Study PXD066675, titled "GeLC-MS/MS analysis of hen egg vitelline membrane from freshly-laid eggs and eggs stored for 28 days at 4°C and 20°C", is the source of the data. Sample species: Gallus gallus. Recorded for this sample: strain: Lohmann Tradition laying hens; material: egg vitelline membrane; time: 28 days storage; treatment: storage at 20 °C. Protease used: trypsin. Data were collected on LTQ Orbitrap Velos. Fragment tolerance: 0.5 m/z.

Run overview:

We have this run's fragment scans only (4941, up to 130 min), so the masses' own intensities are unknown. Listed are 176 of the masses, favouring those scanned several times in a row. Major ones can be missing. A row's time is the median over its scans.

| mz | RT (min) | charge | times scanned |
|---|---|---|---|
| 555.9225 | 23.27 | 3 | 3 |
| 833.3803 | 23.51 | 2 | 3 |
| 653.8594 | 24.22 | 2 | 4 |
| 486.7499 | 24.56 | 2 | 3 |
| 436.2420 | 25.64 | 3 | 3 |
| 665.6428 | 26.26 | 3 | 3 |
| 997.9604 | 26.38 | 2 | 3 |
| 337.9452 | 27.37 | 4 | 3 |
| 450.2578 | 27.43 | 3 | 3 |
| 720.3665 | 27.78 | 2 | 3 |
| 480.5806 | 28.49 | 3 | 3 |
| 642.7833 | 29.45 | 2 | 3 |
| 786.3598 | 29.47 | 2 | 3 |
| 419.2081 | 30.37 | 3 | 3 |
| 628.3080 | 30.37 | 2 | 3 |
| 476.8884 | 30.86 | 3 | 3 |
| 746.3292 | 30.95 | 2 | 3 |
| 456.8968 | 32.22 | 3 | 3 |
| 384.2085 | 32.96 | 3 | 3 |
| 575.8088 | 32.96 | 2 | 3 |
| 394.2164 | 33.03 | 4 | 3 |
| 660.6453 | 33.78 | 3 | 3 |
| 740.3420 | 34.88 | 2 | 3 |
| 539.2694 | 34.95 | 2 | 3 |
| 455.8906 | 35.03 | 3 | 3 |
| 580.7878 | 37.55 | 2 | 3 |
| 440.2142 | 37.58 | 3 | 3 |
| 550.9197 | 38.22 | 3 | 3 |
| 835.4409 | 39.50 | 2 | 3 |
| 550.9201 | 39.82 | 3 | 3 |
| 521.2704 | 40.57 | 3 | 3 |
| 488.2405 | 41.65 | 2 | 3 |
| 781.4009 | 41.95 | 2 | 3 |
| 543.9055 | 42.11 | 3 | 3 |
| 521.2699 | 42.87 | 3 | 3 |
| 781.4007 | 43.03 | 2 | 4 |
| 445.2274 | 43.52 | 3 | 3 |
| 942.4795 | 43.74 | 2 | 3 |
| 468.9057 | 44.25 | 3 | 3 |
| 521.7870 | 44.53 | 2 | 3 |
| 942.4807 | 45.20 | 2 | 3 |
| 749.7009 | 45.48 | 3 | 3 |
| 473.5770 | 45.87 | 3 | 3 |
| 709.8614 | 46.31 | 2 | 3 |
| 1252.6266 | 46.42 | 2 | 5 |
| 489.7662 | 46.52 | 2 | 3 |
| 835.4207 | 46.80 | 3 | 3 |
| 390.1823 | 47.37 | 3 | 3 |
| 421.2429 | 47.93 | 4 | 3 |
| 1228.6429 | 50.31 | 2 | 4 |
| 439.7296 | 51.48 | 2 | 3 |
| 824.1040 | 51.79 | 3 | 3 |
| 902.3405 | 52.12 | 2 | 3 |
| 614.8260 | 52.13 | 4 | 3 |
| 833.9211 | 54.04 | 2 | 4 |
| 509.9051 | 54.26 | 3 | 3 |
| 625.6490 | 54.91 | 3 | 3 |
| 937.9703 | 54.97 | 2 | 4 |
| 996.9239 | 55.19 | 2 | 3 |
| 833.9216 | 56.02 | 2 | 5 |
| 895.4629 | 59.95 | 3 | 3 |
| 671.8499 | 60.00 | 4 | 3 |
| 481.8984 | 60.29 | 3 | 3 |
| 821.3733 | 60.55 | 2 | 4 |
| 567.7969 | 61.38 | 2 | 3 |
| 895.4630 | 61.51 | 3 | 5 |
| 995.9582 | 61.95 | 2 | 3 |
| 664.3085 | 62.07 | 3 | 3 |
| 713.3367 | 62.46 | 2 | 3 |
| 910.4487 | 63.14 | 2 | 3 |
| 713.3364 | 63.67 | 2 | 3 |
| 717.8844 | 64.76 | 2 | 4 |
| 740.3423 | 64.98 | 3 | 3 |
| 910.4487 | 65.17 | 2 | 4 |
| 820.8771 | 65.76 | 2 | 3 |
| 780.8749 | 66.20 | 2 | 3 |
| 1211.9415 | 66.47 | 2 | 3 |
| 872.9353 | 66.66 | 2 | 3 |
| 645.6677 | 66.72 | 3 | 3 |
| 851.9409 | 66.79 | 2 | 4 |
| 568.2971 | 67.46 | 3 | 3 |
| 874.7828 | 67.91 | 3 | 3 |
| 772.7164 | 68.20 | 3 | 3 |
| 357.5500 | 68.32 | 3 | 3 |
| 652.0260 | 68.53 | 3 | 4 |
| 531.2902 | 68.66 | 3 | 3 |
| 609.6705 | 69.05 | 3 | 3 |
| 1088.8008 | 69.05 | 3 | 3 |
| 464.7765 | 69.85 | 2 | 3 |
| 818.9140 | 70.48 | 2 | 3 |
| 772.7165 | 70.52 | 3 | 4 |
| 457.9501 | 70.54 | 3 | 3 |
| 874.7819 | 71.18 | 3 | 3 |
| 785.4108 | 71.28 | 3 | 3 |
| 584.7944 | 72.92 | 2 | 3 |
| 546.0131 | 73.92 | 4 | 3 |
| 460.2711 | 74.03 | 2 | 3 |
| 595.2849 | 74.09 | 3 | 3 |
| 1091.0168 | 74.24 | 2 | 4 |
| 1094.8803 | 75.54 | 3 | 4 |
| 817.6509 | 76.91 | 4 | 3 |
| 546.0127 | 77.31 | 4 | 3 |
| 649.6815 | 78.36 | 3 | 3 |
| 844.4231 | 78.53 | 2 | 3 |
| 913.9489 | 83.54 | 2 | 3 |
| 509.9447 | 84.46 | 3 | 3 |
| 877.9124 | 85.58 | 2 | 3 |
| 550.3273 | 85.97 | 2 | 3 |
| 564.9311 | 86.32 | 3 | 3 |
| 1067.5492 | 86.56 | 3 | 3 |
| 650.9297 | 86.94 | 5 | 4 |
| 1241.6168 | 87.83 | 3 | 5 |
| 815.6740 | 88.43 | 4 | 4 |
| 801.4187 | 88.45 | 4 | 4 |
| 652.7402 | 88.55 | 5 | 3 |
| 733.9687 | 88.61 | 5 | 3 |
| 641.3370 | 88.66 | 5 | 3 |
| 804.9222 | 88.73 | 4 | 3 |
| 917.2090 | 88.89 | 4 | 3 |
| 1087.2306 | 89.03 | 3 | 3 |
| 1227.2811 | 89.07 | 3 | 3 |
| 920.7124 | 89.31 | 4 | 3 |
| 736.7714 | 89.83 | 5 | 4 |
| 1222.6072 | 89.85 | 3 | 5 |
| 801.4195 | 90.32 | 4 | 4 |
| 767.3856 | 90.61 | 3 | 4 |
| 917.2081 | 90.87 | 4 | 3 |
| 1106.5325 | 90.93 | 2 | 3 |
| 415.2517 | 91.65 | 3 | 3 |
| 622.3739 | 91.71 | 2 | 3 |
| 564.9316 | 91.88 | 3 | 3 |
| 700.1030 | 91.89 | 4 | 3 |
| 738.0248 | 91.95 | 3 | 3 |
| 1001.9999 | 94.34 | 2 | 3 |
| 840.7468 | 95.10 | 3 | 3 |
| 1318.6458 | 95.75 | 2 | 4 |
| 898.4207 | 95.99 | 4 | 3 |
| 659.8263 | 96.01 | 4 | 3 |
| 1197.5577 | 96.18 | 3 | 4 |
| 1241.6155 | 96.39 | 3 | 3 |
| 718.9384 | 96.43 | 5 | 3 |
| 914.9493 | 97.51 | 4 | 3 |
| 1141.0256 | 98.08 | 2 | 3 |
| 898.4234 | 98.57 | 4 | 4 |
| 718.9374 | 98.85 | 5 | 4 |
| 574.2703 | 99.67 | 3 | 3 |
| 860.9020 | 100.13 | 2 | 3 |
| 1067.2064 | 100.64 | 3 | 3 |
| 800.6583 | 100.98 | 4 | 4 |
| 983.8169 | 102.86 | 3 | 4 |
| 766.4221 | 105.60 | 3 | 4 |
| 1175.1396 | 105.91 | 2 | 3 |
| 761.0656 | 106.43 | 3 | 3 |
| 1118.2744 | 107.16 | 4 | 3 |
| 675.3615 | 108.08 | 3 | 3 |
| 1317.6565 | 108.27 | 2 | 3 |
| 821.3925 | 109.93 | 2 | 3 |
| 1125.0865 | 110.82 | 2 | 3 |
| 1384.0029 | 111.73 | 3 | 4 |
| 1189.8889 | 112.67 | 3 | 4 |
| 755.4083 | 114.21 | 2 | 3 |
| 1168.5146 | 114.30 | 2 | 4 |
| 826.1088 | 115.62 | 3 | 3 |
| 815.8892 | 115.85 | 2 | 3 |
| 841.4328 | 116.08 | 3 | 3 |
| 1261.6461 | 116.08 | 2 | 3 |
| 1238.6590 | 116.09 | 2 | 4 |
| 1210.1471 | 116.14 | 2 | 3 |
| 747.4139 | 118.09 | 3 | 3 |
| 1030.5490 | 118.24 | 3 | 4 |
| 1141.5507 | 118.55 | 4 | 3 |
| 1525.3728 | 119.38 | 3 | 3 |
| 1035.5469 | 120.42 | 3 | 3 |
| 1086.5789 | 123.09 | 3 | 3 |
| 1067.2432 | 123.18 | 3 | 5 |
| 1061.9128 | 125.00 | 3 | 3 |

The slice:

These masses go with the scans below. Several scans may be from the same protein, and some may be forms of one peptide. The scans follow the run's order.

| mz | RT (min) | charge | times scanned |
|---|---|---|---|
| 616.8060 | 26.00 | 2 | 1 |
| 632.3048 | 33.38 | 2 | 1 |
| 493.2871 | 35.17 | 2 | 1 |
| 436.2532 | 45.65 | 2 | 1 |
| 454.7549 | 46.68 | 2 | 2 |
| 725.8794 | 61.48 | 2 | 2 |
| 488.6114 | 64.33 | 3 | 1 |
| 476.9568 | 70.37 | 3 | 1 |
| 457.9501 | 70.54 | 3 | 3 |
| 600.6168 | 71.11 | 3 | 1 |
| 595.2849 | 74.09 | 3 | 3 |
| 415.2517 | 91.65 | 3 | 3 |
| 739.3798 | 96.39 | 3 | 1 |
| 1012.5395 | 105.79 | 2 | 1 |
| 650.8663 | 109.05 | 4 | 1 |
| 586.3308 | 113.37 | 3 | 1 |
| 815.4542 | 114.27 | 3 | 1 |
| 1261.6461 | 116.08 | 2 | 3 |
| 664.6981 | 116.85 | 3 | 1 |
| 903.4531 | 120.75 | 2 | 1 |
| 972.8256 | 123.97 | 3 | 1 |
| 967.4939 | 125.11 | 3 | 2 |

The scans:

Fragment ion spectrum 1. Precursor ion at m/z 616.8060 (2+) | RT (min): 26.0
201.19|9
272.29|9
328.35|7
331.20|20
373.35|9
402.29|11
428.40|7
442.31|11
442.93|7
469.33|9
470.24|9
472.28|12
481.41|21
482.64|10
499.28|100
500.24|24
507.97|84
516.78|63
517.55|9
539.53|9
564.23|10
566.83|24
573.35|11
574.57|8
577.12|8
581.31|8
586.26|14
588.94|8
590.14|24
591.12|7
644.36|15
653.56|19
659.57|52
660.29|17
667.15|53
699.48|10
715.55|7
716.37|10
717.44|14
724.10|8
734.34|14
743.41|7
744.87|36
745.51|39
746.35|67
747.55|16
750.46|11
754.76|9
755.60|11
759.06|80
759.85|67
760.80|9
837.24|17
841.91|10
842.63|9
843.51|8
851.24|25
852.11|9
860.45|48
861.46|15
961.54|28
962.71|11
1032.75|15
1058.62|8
Marked peaks: 402.29 is y3+ +NIR; 499.28 is y4+ +P; 659.57 is y5+ +C(+57.02); 746.35 is y6+ +S; 860.45 is y7+ +N; 961.54 is y8+ +T; 1032.75 is y9+ +A; 516.78 is y9++; 573.35 is y10++ +L; 201.19 is b2+ +SL; 272.29 is b3+ +A; 373.35 is b4+ +T; 734.34 is b7+ +NSC(+57.02); 1058.62 is b10+ +PNI; 469.33 is b5-H2O+; 470.24 is b5-NH3+; 716.37 is b7-H2O+; 717.44 is b7-NH3+; 481.41 is y4-H2O+ or y8++; 500.24 is y4+ 13C; 747.55 is y6+ 13C; 861.46 is y7+ 13C; 962.71 is y8+ 13C
Possible identities: {"SLATNSC(+57.02)PNIR": "high, 99%"}

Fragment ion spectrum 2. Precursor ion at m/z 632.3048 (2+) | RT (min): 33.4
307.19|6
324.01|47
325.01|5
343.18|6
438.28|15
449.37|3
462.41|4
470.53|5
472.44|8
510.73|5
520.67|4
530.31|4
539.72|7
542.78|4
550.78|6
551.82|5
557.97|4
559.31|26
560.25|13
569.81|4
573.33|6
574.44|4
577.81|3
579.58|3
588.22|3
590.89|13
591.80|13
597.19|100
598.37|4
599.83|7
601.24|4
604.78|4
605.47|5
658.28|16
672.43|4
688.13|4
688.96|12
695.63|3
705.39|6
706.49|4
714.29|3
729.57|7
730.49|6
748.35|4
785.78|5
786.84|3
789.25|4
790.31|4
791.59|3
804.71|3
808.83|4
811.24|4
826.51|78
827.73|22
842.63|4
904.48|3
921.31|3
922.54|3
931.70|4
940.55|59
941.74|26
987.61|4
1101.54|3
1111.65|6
Marked peaks: 343.18 is y3+ +PVK; 472.44 is y4+ +E; 559.31 is y5+ +S; 672.43 is y6+ +I; 729.57 is y7+ +G; 826.51 is y8+ +P; 940.55 is y9+ +N; 324.01 is b2+ +YC(+57.02); 438.28 is b3+ +N; 705.39 is b6+ +PGI; 921.31 is b8+ +SE; 904.48 is b8-NH3+; 560.25 is y5+ 13C; 941.74 is y9+ 13C
Possible identities: {"YC(+57.02)NPGISEPVK": "high, 99%"}

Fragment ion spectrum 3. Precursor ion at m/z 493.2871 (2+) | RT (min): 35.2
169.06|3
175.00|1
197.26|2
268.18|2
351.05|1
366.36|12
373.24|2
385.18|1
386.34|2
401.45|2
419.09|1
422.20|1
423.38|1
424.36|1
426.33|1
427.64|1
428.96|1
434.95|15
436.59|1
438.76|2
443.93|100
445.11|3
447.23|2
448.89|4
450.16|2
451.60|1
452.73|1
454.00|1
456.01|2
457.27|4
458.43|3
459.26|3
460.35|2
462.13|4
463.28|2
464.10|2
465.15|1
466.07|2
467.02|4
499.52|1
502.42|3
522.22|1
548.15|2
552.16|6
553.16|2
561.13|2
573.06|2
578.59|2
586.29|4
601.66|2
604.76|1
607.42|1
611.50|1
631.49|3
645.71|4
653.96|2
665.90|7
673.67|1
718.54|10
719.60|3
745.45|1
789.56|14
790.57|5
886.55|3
Marked peaks: 401.45 is y3+ +ILR; 502.42 is y4+ +T; 631.49 is y5+ +E; 718.54 is y6+ +S; 789.56 is y7+ +A; 886.55 is y8+ +P; 443.93 is y8++; 197.26 is b2+ +VP; 268.18 is b3+ +A; 434.95 is y8-H2O++; 719.60 is y6+ 13C; 790.57 is y7+ 13C
Possible identities: {"VPASETILR": "fairly high, 95%"}

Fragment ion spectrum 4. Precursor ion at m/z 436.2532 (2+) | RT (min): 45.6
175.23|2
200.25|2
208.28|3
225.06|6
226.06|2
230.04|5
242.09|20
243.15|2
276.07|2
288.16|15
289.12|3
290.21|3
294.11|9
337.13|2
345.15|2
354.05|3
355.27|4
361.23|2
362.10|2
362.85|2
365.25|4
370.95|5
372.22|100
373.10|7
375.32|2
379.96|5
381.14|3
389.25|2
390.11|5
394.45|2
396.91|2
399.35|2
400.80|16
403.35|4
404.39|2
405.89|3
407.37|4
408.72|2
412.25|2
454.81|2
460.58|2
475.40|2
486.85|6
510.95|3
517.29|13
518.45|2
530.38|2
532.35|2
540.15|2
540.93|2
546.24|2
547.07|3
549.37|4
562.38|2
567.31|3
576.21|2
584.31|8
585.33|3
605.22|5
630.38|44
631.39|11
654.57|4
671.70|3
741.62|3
Marked peaks: 288.16 is y2+ +IR; 403.35 is y3+ +D; 630.38 is y5+ +NI; 242.09 is b2+ +IQ; 584.31 is b5+ +NID; 225.06 is b2-NH3+; 567.31 is b5-NH3+; 585.33 is b5+ 13C; 631.39 is y5+ 13C
Possible identities: {"IQNIDIR": "medium, 75%", "IQINDIR": "very low, 20%"}
Two adjacent residues could be the other way round.

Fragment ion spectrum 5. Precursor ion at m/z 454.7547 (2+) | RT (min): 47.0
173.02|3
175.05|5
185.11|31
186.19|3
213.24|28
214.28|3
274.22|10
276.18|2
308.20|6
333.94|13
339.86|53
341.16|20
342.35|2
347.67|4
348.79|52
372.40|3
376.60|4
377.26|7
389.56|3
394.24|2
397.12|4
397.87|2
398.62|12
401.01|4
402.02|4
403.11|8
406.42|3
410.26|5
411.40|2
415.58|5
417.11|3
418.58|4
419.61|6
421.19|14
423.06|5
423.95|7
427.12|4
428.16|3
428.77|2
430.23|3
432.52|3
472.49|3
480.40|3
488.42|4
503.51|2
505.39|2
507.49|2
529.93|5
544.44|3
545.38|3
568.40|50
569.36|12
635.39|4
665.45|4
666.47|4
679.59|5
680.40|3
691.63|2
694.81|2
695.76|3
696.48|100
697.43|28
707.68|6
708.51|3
Marked peaks: 175.05 is y1+ +R; 274.22 is y2+ +V; 421.19 is y3+ +M(+15.99); 568.40 is y4+ +F; 696.48 is y5+ +Q; 348.79 is y5++; 398.62 is y6++ +V; 213.24 is b2+ +LV; 341.16 is b3+ +Q; 488.42 is b4+ +F; 635.39 is b5+ +M(+15.99); 185.11 is a2+; 569.36 is y4+ 13C; 697.43 is y5+ 13C
Possible identities: {"LVQFM(+15.99)VR": "high, 99%"}

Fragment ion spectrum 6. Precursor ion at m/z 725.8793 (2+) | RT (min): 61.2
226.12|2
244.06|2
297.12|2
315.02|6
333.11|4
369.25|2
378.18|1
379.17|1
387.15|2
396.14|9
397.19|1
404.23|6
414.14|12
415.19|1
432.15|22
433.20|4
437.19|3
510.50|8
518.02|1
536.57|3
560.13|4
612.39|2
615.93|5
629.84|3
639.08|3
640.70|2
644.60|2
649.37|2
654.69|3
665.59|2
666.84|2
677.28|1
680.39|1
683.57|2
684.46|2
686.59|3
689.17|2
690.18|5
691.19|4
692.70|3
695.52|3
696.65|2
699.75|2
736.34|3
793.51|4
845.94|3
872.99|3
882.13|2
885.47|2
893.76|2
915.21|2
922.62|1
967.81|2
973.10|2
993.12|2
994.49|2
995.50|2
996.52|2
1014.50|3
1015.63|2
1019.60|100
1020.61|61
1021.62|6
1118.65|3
Marked peaks: 437.19 is y3+ +YVR; 649.37 is y5+ +LV; 736.34 is y6+ +S; 793.51 is y7+ +G; 1019.60 is y9+ +PE; 510.50 is y9++; 1118.65 is y10+ +V; 333.11 is b4+; 432.15 is b5+ +V; 1014.50 is b11+; 315.02 is b4-H2O+; 414.14 is b5-H2O+; 404.23 is a5+; 415.19 is b5-H2O+ 13C; 433.20 is b5+ 13C; 1015.63 is b11+ 13C; 1020.61 is y9+ 13C
Possible identities: {"SSSAVPEGSLVYVR": "high, 99%"}

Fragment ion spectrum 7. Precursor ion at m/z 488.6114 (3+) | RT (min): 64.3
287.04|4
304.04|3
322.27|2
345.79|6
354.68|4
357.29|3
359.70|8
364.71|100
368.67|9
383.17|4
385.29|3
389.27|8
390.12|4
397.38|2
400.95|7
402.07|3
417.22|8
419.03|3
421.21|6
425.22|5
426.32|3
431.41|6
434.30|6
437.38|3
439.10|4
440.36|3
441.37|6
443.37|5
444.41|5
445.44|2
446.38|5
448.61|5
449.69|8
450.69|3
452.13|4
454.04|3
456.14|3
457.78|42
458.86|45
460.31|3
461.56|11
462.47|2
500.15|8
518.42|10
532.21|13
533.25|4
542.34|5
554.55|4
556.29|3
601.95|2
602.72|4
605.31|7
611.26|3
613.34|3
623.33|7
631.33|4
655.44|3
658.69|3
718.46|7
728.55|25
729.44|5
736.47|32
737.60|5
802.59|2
Marked peaks: 461.56 is y5+; 518.42 is y6+ +G; 728.55 is y8+ +PI; 364.71 is y8++; 736.47 is b7+; 368.67 is b7++; 462.47 is y5+ 13C; 729.44 is y8+ 13C; 737.60 is b7+ 13C
Possible identities: {"THIGITIPIGAEGGK": "high, 99%"}

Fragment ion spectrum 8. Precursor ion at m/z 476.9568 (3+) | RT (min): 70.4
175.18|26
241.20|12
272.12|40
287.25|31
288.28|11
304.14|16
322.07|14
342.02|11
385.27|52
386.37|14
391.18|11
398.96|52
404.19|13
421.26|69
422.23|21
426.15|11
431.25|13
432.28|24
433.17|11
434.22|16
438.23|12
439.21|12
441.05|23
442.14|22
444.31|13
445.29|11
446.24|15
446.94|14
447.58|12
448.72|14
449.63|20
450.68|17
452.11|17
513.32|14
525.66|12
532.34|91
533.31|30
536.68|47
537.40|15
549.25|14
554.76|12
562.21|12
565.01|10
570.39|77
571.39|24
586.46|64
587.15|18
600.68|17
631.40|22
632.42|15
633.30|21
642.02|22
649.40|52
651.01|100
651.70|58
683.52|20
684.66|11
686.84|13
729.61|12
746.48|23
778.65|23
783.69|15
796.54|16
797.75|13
Marked peaks: 175.18 is y1+ +R; 272.12 is y2+ +P; 385.27 is y3+ +I; 570.39 is y4+ +K(+57.02); 683.52 is y5+ +L; 796.54 is y6+ +L; 398.96 is y6++; 536.68 is y8++ +FE; 586.46 is y9++ +V; 651.01 is y10++ +E; 633.30 is b5+; 746.48 is b6+ +L; 421.26 is b7-H2O++; 386.37 is y3+ 13C; 571.39 is y4+ 13C; 684.66 is y5+ 13C
Possible identities: {"KEVFELLK(+57.02)IPR": "medium, 75%"}

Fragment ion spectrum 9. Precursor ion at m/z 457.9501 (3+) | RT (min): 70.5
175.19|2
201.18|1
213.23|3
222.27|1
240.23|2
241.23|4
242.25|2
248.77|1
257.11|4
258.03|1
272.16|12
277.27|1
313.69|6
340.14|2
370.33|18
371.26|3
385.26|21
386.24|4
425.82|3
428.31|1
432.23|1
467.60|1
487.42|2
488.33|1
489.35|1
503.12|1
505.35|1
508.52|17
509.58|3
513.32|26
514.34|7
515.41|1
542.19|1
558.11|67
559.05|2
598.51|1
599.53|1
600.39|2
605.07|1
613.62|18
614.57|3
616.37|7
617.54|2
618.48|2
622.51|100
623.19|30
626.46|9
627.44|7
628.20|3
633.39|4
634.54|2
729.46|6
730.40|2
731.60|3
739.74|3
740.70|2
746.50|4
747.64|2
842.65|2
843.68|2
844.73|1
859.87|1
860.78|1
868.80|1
Marked peaks: 175.19 is y1+ +R; 272.16 is y2+ +P; 385.26 is y3+ +I; 513.32 is y4+ +K; 626.46 is y5+ +L; 313.69 is y5++; 370.33 is y6++ +L; 508.52 is y8++ +FE; 558.11 is y9++ +V; 622.51 is y10++ +E; 633.39 is b5+; 746.50 is b6+ +L; 425.82 is y7-H2O++; 613.62 is y10-H2O++; 241.23 is b2-NH3+; 340.14 is b3-NH3+; 616.37 is b5-NH3+; 386.24 is y3+ 13C; 514.34 is y4+ 13C; 617.54 is b5-NH3+ 13C; 747.64 is b6+ 13C
Possible identities: {"KEVFELLKIPR": "high, 99%"}

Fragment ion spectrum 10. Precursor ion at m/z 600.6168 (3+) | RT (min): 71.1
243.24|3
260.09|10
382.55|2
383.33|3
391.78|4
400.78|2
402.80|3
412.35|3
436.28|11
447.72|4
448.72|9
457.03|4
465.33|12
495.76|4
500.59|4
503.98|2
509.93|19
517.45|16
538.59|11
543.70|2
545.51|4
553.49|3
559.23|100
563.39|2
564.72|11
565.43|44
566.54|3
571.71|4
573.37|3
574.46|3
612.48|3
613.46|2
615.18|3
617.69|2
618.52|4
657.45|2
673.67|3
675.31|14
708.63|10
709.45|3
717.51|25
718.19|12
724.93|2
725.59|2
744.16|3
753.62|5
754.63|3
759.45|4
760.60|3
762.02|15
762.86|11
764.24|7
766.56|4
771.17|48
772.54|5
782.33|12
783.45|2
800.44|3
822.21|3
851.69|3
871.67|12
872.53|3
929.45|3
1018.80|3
Marked peaks: 782.33 is y6+; 929.45 is y7+ +F; 465.33 is y7++; 771.17 is y13++; 260.09 is b2+ +VC(+57.02); 800.44 is b7+; 400.78 is b7++; 871.67 is b8+ +A; 436.28 is b8++; 509.93 is b9++ +F; 538.59 is b10++ +G; 762.02 is y13-H2O++; 565.43 is b5-NH3+; 566.54 is b5-NH3+ 13C; 783.45 is y6+ 13C; 872.53 is b8+ 13C
Possible identities: {"VC(+57.02)PKPFAAFGTC(+57.02)SW(+15.99)R": "very low, 35%"}

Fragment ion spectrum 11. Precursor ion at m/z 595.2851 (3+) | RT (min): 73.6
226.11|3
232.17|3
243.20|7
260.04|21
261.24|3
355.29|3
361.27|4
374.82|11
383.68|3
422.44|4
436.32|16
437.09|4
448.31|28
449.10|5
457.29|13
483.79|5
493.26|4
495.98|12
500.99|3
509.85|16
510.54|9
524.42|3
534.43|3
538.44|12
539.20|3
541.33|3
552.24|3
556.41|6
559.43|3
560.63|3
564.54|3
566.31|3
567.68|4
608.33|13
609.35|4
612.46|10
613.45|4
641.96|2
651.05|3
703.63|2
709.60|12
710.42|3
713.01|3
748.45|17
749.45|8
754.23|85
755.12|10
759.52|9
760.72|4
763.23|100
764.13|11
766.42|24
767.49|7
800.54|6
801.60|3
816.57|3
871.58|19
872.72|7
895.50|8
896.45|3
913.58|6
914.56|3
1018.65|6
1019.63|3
Marked peaks: 361.27 is y2+ +WR; 448.31 is y3+ +S; 608.33 is y4+ +C(+57.02); 766.42 is y6+ +GT; 913.58 is y7+ +F; 763.23 is y13++; 260.04 is b2+ +VC(+57.02); 800.54 is b7+; 871.58 is b8+ +A; 436.32 is b8++; 1018.65 is b9+ +F; 509.85 is b9++; 538.44 is b10++ +G; 748.45 is y6-H2O+; 895.50 is y7-H2O+; 754.23 is y13-H2O++; 232.17 is a2+; 457.29 is y7++ or a4+; 609.35 is y4+ 13C; 767.49 is y6+ 13C; 801.60 is b7+ 13C; 872.72 is b8+ 13C; 914.56 is y7+ 13C; 1019.63 is b9+ 13C
Possible identities: {"VC(+57.02)PKPFAAFGTC(+57.02)SWR": "high, 99%"}

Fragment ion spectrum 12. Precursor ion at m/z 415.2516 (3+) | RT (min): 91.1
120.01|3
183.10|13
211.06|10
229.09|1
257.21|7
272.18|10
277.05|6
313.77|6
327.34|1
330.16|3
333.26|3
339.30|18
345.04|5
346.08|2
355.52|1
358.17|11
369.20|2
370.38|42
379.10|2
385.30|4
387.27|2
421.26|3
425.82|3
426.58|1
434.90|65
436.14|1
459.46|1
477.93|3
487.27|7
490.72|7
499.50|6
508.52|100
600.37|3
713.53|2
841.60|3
Relative to scan 9, this peptide measures about 128.10 Da lighter. The peaks in common include that scan's y2+, y3+, y5++, y6++ and y8++.
Marked peaks: 272.18 is y2+ +PR; 385.30 is y3+ +I; 257.21 is y4++ +K; 313.77 is y5++ +L; 370.38 is y6++ +L; 434.90 is y7++ +E; 508.52 is y8++ +F; 339.30 is y8+++; 229.09 is b2+ +EV; 425.82 is y7-H2O++; 499.50 is y8-H2O++; 211.06 is b2-H2O+; 358.17 is b3-H2O+; 600.37 is b5-H2O+; 421.26 is b7-H2O++; 477.93 is b8-H2O++; 120.01 is immonium F
Possible identities: {"EVFELLKIPR": "high, 99%"}

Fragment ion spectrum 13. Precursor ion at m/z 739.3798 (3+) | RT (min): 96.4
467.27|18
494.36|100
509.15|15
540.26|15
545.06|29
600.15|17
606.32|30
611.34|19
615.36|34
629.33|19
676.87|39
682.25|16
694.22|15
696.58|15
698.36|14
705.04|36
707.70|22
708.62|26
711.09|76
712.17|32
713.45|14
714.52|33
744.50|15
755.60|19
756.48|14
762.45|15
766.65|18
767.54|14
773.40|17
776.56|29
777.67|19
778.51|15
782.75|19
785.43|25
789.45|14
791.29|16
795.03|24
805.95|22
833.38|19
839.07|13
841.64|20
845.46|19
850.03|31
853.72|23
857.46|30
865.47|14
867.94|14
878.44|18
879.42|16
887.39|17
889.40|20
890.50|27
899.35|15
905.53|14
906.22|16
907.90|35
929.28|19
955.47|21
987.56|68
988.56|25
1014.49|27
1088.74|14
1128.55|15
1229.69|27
Marked peaks: 606.32 is y5+; 776.56 is y7+ +GL; 833.38 is y8+ +G; 890.50 is y9+ +G; 987.56 is y10+ +P; 494.36 is y10++; 545.06 is y11++ +T; 629.33 is b6+; 773.40 is b8+ +SG; 887.39 is b10+ +GG; 1128.55 is b12+ +LQ; 1229.69 is b13+ +T; 615.36 is b13++; 805.95 is b18++; 906.22 is b20++ +SL; 955.47 is b21++ +V; 611.34 is b6-H2O+; 698.36 is b7-H2O+; 777.67 is y7+ 13C; 988.56 is y10+ 13C
Possible identities: {"AVTLDESGGGLQTPGGGLSLVC(+57.02)K": "fairly high, 90%"}

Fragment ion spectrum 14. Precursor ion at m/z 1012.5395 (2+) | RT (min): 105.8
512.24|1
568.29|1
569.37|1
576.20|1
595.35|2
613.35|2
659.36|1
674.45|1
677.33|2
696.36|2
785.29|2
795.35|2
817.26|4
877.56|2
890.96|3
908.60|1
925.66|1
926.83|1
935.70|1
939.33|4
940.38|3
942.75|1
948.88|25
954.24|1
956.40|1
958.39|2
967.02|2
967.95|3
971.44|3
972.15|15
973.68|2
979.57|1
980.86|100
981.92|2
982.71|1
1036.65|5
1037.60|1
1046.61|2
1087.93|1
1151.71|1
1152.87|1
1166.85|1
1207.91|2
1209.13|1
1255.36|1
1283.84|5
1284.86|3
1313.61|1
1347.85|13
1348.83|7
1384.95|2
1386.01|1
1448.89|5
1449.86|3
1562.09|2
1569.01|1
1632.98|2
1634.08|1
Marked peaks: 795.35 is y6+; 1036.65 is y8+ +KL; 1347.85 is y11+ +PVD; 1448.89 is y12+ +T; 1562.09 is y13+ +L; 817.26 is y14++ +A; 939.33 is y16++ +PF; 677.33 is b6+; 1037.60 is y8+ 13C; 1348.83 is y11+ 13C; 1449.86 is y12+ 13C
Possible identities: {"M(+15.99)PFALTPVDKLVQFM(+15.99)VR": "fairly high, 90%"}

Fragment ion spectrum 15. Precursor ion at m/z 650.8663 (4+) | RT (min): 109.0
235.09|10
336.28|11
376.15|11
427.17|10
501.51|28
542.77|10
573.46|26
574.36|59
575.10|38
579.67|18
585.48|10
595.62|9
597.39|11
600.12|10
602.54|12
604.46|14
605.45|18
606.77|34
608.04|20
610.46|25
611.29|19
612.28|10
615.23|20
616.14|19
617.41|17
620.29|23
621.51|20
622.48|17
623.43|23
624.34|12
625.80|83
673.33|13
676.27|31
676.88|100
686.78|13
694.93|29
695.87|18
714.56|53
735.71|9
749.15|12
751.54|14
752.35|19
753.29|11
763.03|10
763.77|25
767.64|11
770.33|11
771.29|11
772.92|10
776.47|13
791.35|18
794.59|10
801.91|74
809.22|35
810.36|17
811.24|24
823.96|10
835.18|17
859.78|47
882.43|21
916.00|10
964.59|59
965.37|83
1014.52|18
Marked peaks: 694.93 is y11++; 751.54 is y12++ +L; 809.22 is y13++ +D; 859.78 is y14++ +T; 916.00 is y15++ +L; 964.59 is y16++ +P; 676.88 is y17+++ +V; 714.56 is y18+++ +I; 801.91 is y20+++ +DF; 574.36 is b5+; 673.33 is b6+ +V; 770.33 is b7+ +P; 606.77 is b11++; 965.37 is b17++; 752.35 is b7-H2O+; 753.29 is b7-H2O+ 13C
Possible identities: {"TPDFIVPLTDLKIPSYEINIRR": "high, 99%"}

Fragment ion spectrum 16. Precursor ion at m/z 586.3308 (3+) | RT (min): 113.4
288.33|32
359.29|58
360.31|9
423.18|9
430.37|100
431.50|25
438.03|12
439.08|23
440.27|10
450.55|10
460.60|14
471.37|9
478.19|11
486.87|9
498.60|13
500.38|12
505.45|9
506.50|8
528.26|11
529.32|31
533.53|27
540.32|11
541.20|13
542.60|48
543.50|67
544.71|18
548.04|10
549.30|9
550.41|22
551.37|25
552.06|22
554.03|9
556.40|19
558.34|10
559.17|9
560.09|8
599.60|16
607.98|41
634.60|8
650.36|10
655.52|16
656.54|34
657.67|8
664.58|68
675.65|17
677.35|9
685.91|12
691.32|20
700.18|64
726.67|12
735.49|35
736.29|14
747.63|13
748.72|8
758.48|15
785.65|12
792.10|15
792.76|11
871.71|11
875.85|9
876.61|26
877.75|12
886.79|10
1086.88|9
Marked peaks: 288.33 is y2+ +LR; 359.29 is y3+ +A; 430.37 is y4+ +A; 543.50 is y5+ +L; 656.54 is y6+ +L; 785.65 is y7+ +E; 500.38 is y9++ +IT; 685.91 is y13++; 758.48 is b7+; 486.87 is b9++ +IT; 551.37 is b10++ +E; 607.98 is b11++ +L; 664.58 is b12++ +L; 700.18 is b13++ +A; 735.49 is b14++ +A; 792.10 is b15++ +L; 542.60 is b10-H2O++; 726.67 is b14-H2O++; 360.31 is y3+ 13C; 431.50 is y4+ 13C; 657.67 is y6+ 13C
Possible identities: {"KQ(+0.98)ENSAVITELLAALR": "medium, 65%", "KQEN(+0.98)SAVITELLAALR": "very low, 30%"}
The site of the modification is ambiguous.

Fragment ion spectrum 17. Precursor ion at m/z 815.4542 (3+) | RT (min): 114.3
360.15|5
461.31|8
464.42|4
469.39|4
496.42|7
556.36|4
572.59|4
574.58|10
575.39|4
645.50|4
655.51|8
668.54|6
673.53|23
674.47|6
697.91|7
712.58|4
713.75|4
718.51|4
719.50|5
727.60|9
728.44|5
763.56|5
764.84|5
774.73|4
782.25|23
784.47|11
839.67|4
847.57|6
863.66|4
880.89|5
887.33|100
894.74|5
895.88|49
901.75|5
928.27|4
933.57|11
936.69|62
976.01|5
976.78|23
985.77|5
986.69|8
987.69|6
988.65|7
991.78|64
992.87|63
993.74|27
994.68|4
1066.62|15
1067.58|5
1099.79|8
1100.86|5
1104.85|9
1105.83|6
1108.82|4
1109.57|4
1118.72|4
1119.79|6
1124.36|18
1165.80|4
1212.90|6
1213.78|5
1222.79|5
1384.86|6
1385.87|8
Marked peaks: 894.74 is y7+; 991.78 is y8+ +P; 1104.85 is y9+ +I; 461.31 is b4+; 574.58 is b5+ +I; 1099.79 is b10+; 1212.90 is b11+ +L; 727.60 is b13++ +KI; 655.51 is b6-H2O+; 673.53 is b6+ or y11++; 575.39 is b5+ 13C; 1100.86 is b10+ 13C; 1105.83 is y9+ 13C; 1213.78 is b11+ 13C
Possible identities: {"TPDFIVPLTDLKIPSYEINIR": "fairly high, 90%"}

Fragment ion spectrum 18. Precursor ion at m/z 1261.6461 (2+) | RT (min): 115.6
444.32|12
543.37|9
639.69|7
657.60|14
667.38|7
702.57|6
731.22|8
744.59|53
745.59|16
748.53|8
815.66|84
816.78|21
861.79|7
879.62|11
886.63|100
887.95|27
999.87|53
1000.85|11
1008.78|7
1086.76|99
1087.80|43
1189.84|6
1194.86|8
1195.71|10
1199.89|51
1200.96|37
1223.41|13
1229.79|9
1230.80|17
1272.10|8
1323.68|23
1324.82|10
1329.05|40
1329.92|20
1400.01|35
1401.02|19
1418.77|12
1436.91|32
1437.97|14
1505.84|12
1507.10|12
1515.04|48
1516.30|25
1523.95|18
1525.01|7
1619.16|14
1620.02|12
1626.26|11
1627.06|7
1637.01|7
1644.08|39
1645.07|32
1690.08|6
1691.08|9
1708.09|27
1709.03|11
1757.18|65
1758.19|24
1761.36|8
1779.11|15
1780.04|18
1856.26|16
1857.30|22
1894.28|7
Marked peaks: 657.60 is y6+; 744.59 is y7+ +S; 815.66 is y8+ +A; 886.63 is y9+ +A; 999.87 is y10+ +L; 1086.76 is y11+ +S; 1199.89 is y12+ +L; 1329.05 is y13+ +E; 1400.01 is y14+ +A; 1515.04 is y15+ +D; 1644.08 is y16+ +E; 1757.18 is y17+ +I; 1856.26 is y18+ +V; 667.38 is b6+; 879.62 is b8+ +VI; 1008.78 is b9+ +E; 1194.86 is b11+ +DA; 1323.68 is b12+ +E; 1436.91 is b13+ +L; 1523.95 is b14+ +S; 1637.01 is b15+ +L; 1708.09 is b16+ +A; 1779.11 is b17+ +A; 639.69 is y6-H2O+; 748.53 is b7-H2O+; 861.79 is b8-H2O+; 1418.77 is b13-H2O+; 1505.84 is b14-H2O+; 1690.08 is b16-H2O+; 745.59 is y7+ 13C; 816.78 is y8+ 13C; 1000.85 is y10+ 13C; 1087.80 is y11+ 13C; 1200.96 is y12+ 13C; 1324.82 is b12+ 13C; 1329.92 is y13+ 13C; 1401.02 is y14+ 13C; 1437.97 is b13+ 13C; 1525.01 is b14+ 13C; 1645.07 is y16+ 13C; 1709.03 is b16+ 13C; 1758.19 is y17+ 13C; 1780.04 is b17+ 13C; 1857.30 is y18+ 13C
Possible identities: {"M(+15.99)M(+15.99)ISTAVIEDAELSLAASNVGLVR": "high, 99%"}

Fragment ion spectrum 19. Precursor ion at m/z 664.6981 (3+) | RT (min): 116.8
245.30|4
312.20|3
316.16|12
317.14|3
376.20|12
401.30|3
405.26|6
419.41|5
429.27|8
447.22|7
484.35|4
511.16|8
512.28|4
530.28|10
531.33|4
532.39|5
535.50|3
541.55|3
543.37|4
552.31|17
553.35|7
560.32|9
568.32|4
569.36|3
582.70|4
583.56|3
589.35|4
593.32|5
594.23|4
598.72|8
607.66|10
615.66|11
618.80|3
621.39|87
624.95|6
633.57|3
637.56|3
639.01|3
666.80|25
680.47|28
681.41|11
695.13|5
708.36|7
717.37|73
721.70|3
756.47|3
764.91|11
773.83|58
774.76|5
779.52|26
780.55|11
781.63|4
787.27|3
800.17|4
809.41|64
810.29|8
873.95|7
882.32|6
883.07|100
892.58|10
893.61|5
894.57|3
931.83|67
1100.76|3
Marked peaks: 405.26 is y3+ +MVR; 552.31 is y4+ +F; 680.47 is y5+ +Q; 779.52 is y6+ +V; 892.58 is y7+ +L; 568.32 is y9++ +DK; 666.80 is y11++ +PV; 717.37 is y12++ +T; 773.83 is y13++ +L; 809.41 is y14++ +A; 621.39 is y16+++ +PF; 376.20 is b3+ +MPF; 447.22 is b4+ +A; 560.32 is b5+ +L; 1100.76 is b10+; 607.66 is b11++ +L; 532.39 is a5+; 598.72 is b11-H2O++ or b11-NH3++; 553.35 is y4+ 13C; 681.41 is y5+ 13C; 780.55 is y6+ 13C; 893.61 is y7+ 13C
Possible identities: {"MPFALTPVDKLVQFMVR": "high, 99%"}

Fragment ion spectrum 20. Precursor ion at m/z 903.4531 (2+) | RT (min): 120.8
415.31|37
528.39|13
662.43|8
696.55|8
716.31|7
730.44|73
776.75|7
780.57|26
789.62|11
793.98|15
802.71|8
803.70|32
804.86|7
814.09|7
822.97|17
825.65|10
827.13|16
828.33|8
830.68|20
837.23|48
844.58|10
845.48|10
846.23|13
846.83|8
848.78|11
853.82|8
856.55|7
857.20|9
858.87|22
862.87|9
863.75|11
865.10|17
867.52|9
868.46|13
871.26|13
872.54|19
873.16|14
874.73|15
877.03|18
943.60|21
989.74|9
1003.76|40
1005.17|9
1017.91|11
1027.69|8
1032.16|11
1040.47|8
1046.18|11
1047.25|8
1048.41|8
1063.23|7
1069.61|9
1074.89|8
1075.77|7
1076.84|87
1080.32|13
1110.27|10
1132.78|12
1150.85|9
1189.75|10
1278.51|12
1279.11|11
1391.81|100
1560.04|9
Marked peaks: 415.31 is y4+; 528.39 is y5+ +L; 803.70 is y7+ +FQ; 989.74 is y9+ +GE; 1076.84 is y10+ +S; 1189.75 is y11+ +I; 730.44 is b6+; 874.73 is b8+ +SG; 1003.76 is b9+ +E; 1150.85 is b10+ +F; 1391.81 is b12+ +QL; 1560.04 is b14+ +PA; 856.55 is b8-H2O+; 1132.78 is b10-H2O+; 789.62 is a7+; 804.86 is y7+ 13C
Possible identities: {"M(+15.99)IDQLISGEFQLPAID": "high, 99%"}

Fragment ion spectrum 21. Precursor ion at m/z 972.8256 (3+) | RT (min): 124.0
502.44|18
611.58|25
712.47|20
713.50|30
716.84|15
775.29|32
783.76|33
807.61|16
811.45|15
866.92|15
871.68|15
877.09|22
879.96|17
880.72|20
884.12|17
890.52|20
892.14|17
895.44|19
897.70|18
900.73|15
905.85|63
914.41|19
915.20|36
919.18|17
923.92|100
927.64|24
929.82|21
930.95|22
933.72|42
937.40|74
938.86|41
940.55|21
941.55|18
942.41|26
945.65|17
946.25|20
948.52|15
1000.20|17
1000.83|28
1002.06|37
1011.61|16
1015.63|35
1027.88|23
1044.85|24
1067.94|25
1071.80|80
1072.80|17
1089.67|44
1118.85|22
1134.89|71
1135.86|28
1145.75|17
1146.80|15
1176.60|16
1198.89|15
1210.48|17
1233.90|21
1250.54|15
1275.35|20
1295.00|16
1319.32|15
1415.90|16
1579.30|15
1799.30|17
Marked peaks: -
Possible identities: none found

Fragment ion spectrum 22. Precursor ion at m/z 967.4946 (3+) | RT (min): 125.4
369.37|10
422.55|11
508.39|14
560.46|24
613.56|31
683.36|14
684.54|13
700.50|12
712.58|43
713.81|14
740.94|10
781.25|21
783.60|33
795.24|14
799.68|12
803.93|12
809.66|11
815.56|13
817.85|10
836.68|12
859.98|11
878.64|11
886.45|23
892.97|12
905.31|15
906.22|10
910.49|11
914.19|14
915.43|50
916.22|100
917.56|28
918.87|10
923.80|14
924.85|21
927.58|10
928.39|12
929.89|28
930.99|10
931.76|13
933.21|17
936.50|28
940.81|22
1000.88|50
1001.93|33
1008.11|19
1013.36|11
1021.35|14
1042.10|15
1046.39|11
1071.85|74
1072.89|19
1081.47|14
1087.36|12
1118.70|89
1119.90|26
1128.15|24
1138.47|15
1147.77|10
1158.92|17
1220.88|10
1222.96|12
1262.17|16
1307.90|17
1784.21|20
Marked peaks: 1118.70 is y9+; 817.85 is y13++; 915.43 is y15++ +PV; 1081.47 is y18++ +FLA; 369.37 is b4+; 1000.88 is b9+; 1071.85 is b10+ +A; 940.81 is b17++; 931.76 is b17-H2O++; 712.58 is a7+; 1001.93 is b9+ 13C; 1072.89 is b10+ 13C; 1119.90 is y9+ 13C
Possible identities: {"AALLEELFLAPVC(+57.02)QQVPAWM(+15.99)DDVLR": "very low, 20%", "AALLEELFLAPVC(+57.02)QQVPAW(+15.99)MDDVLR": "very low, 10%"}
The site of the modification is ambiguous.

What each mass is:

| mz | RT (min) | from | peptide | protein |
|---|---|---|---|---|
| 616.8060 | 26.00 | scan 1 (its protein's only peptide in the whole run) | SLATNSC(+57.02)PNIR | BPIFCB (rests on one peptide) |
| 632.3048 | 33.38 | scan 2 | YC(+57.02)NPGISEPVK | MUC5B |
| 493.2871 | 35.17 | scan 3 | VPASETILR | APOB |
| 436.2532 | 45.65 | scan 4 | IQNIDIR (uncertain) | APOB, if the peptide is right |
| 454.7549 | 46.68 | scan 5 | LVQFM(+15.99)VR | UMOD |
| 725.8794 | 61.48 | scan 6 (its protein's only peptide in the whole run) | SSSAVPEGSLVYVR | Collagen alpha-1(XVIII) chain (A0A8V0ZQJ6) (rests on one peptide) |
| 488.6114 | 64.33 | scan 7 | THIGITIPIGAEGGK | Long intergenic non-protein coding RNA 954 (A0A8V0XAA5) |
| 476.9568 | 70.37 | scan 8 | KEVFELLK(+57.02)IPR (uncertain) | UMOD, if the peptide is right |
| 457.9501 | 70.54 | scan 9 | KEVFELLKIPR | UMOD |
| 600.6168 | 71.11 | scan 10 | VC(+57.02)PKPFAAFGTC(+57.02)SW(+15.99)R (only a guess) | GAL11, if the peptide is right |
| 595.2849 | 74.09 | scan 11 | VC(+57.02)PKPFAAFGTC(+57.02)SWR | GAL11 |
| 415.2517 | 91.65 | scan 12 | EVFELLKIPR | UMOD |
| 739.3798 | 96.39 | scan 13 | AVTLDESGGGLQTPGGGLSLVC(+57.02)K | Ig-like domain-containing protein (A0A8V0XL71) |
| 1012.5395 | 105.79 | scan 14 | M(+15.99)PFALTPVDKLVQFM(+15.99)VR | UMOD |
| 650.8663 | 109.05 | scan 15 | TPDFIVPLTDLKIPSYEINIRR | APOB |
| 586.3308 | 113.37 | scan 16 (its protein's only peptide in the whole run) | KQ(+0.98)ENSAVITELLAALR (site uncertain) | TNFRSF6B (rests on one peptide) |
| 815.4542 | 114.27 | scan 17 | TPDFIVPLTDLKIPSYEINIR | APOB |
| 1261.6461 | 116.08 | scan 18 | M(+15.99)M(+15.99)ISTAVIEDAELSLAASNVGLVR | OvoglobulinG2 type AA (I0J172) |
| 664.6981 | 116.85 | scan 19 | MPFALTPVDKLVQFMVR | UMOD |
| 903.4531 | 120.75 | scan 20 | M(+15.99)IDQLISGEFQLPAID | APOB |
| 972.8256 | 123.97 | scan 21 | no label | - |
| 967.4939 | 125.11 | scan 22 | AALLEELFLAPVC(+57.02)QQVPAWM(+15.99)DDVLR (only a guess) | OvoglobulinG2 type AA (I0J172), if the peptide is right |

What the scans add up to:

- Scans 3, 15, 17 and 20: 4 peptides of Apolipoprotein B (APOB, A0A8V0XV56). These scans cover residues 2605-2626, 2666-2681 and 4248-4256 of its 4631 residues. Scan 4 may belong here too.
- Scans 5, 9, 12, 14 and 19: 4 peptides of Uromodulin (UMOD, A0A8V0ZX78). These scans cover residues 99-109 and 194-210 of its 419 residues. Scan 8 may belong here too.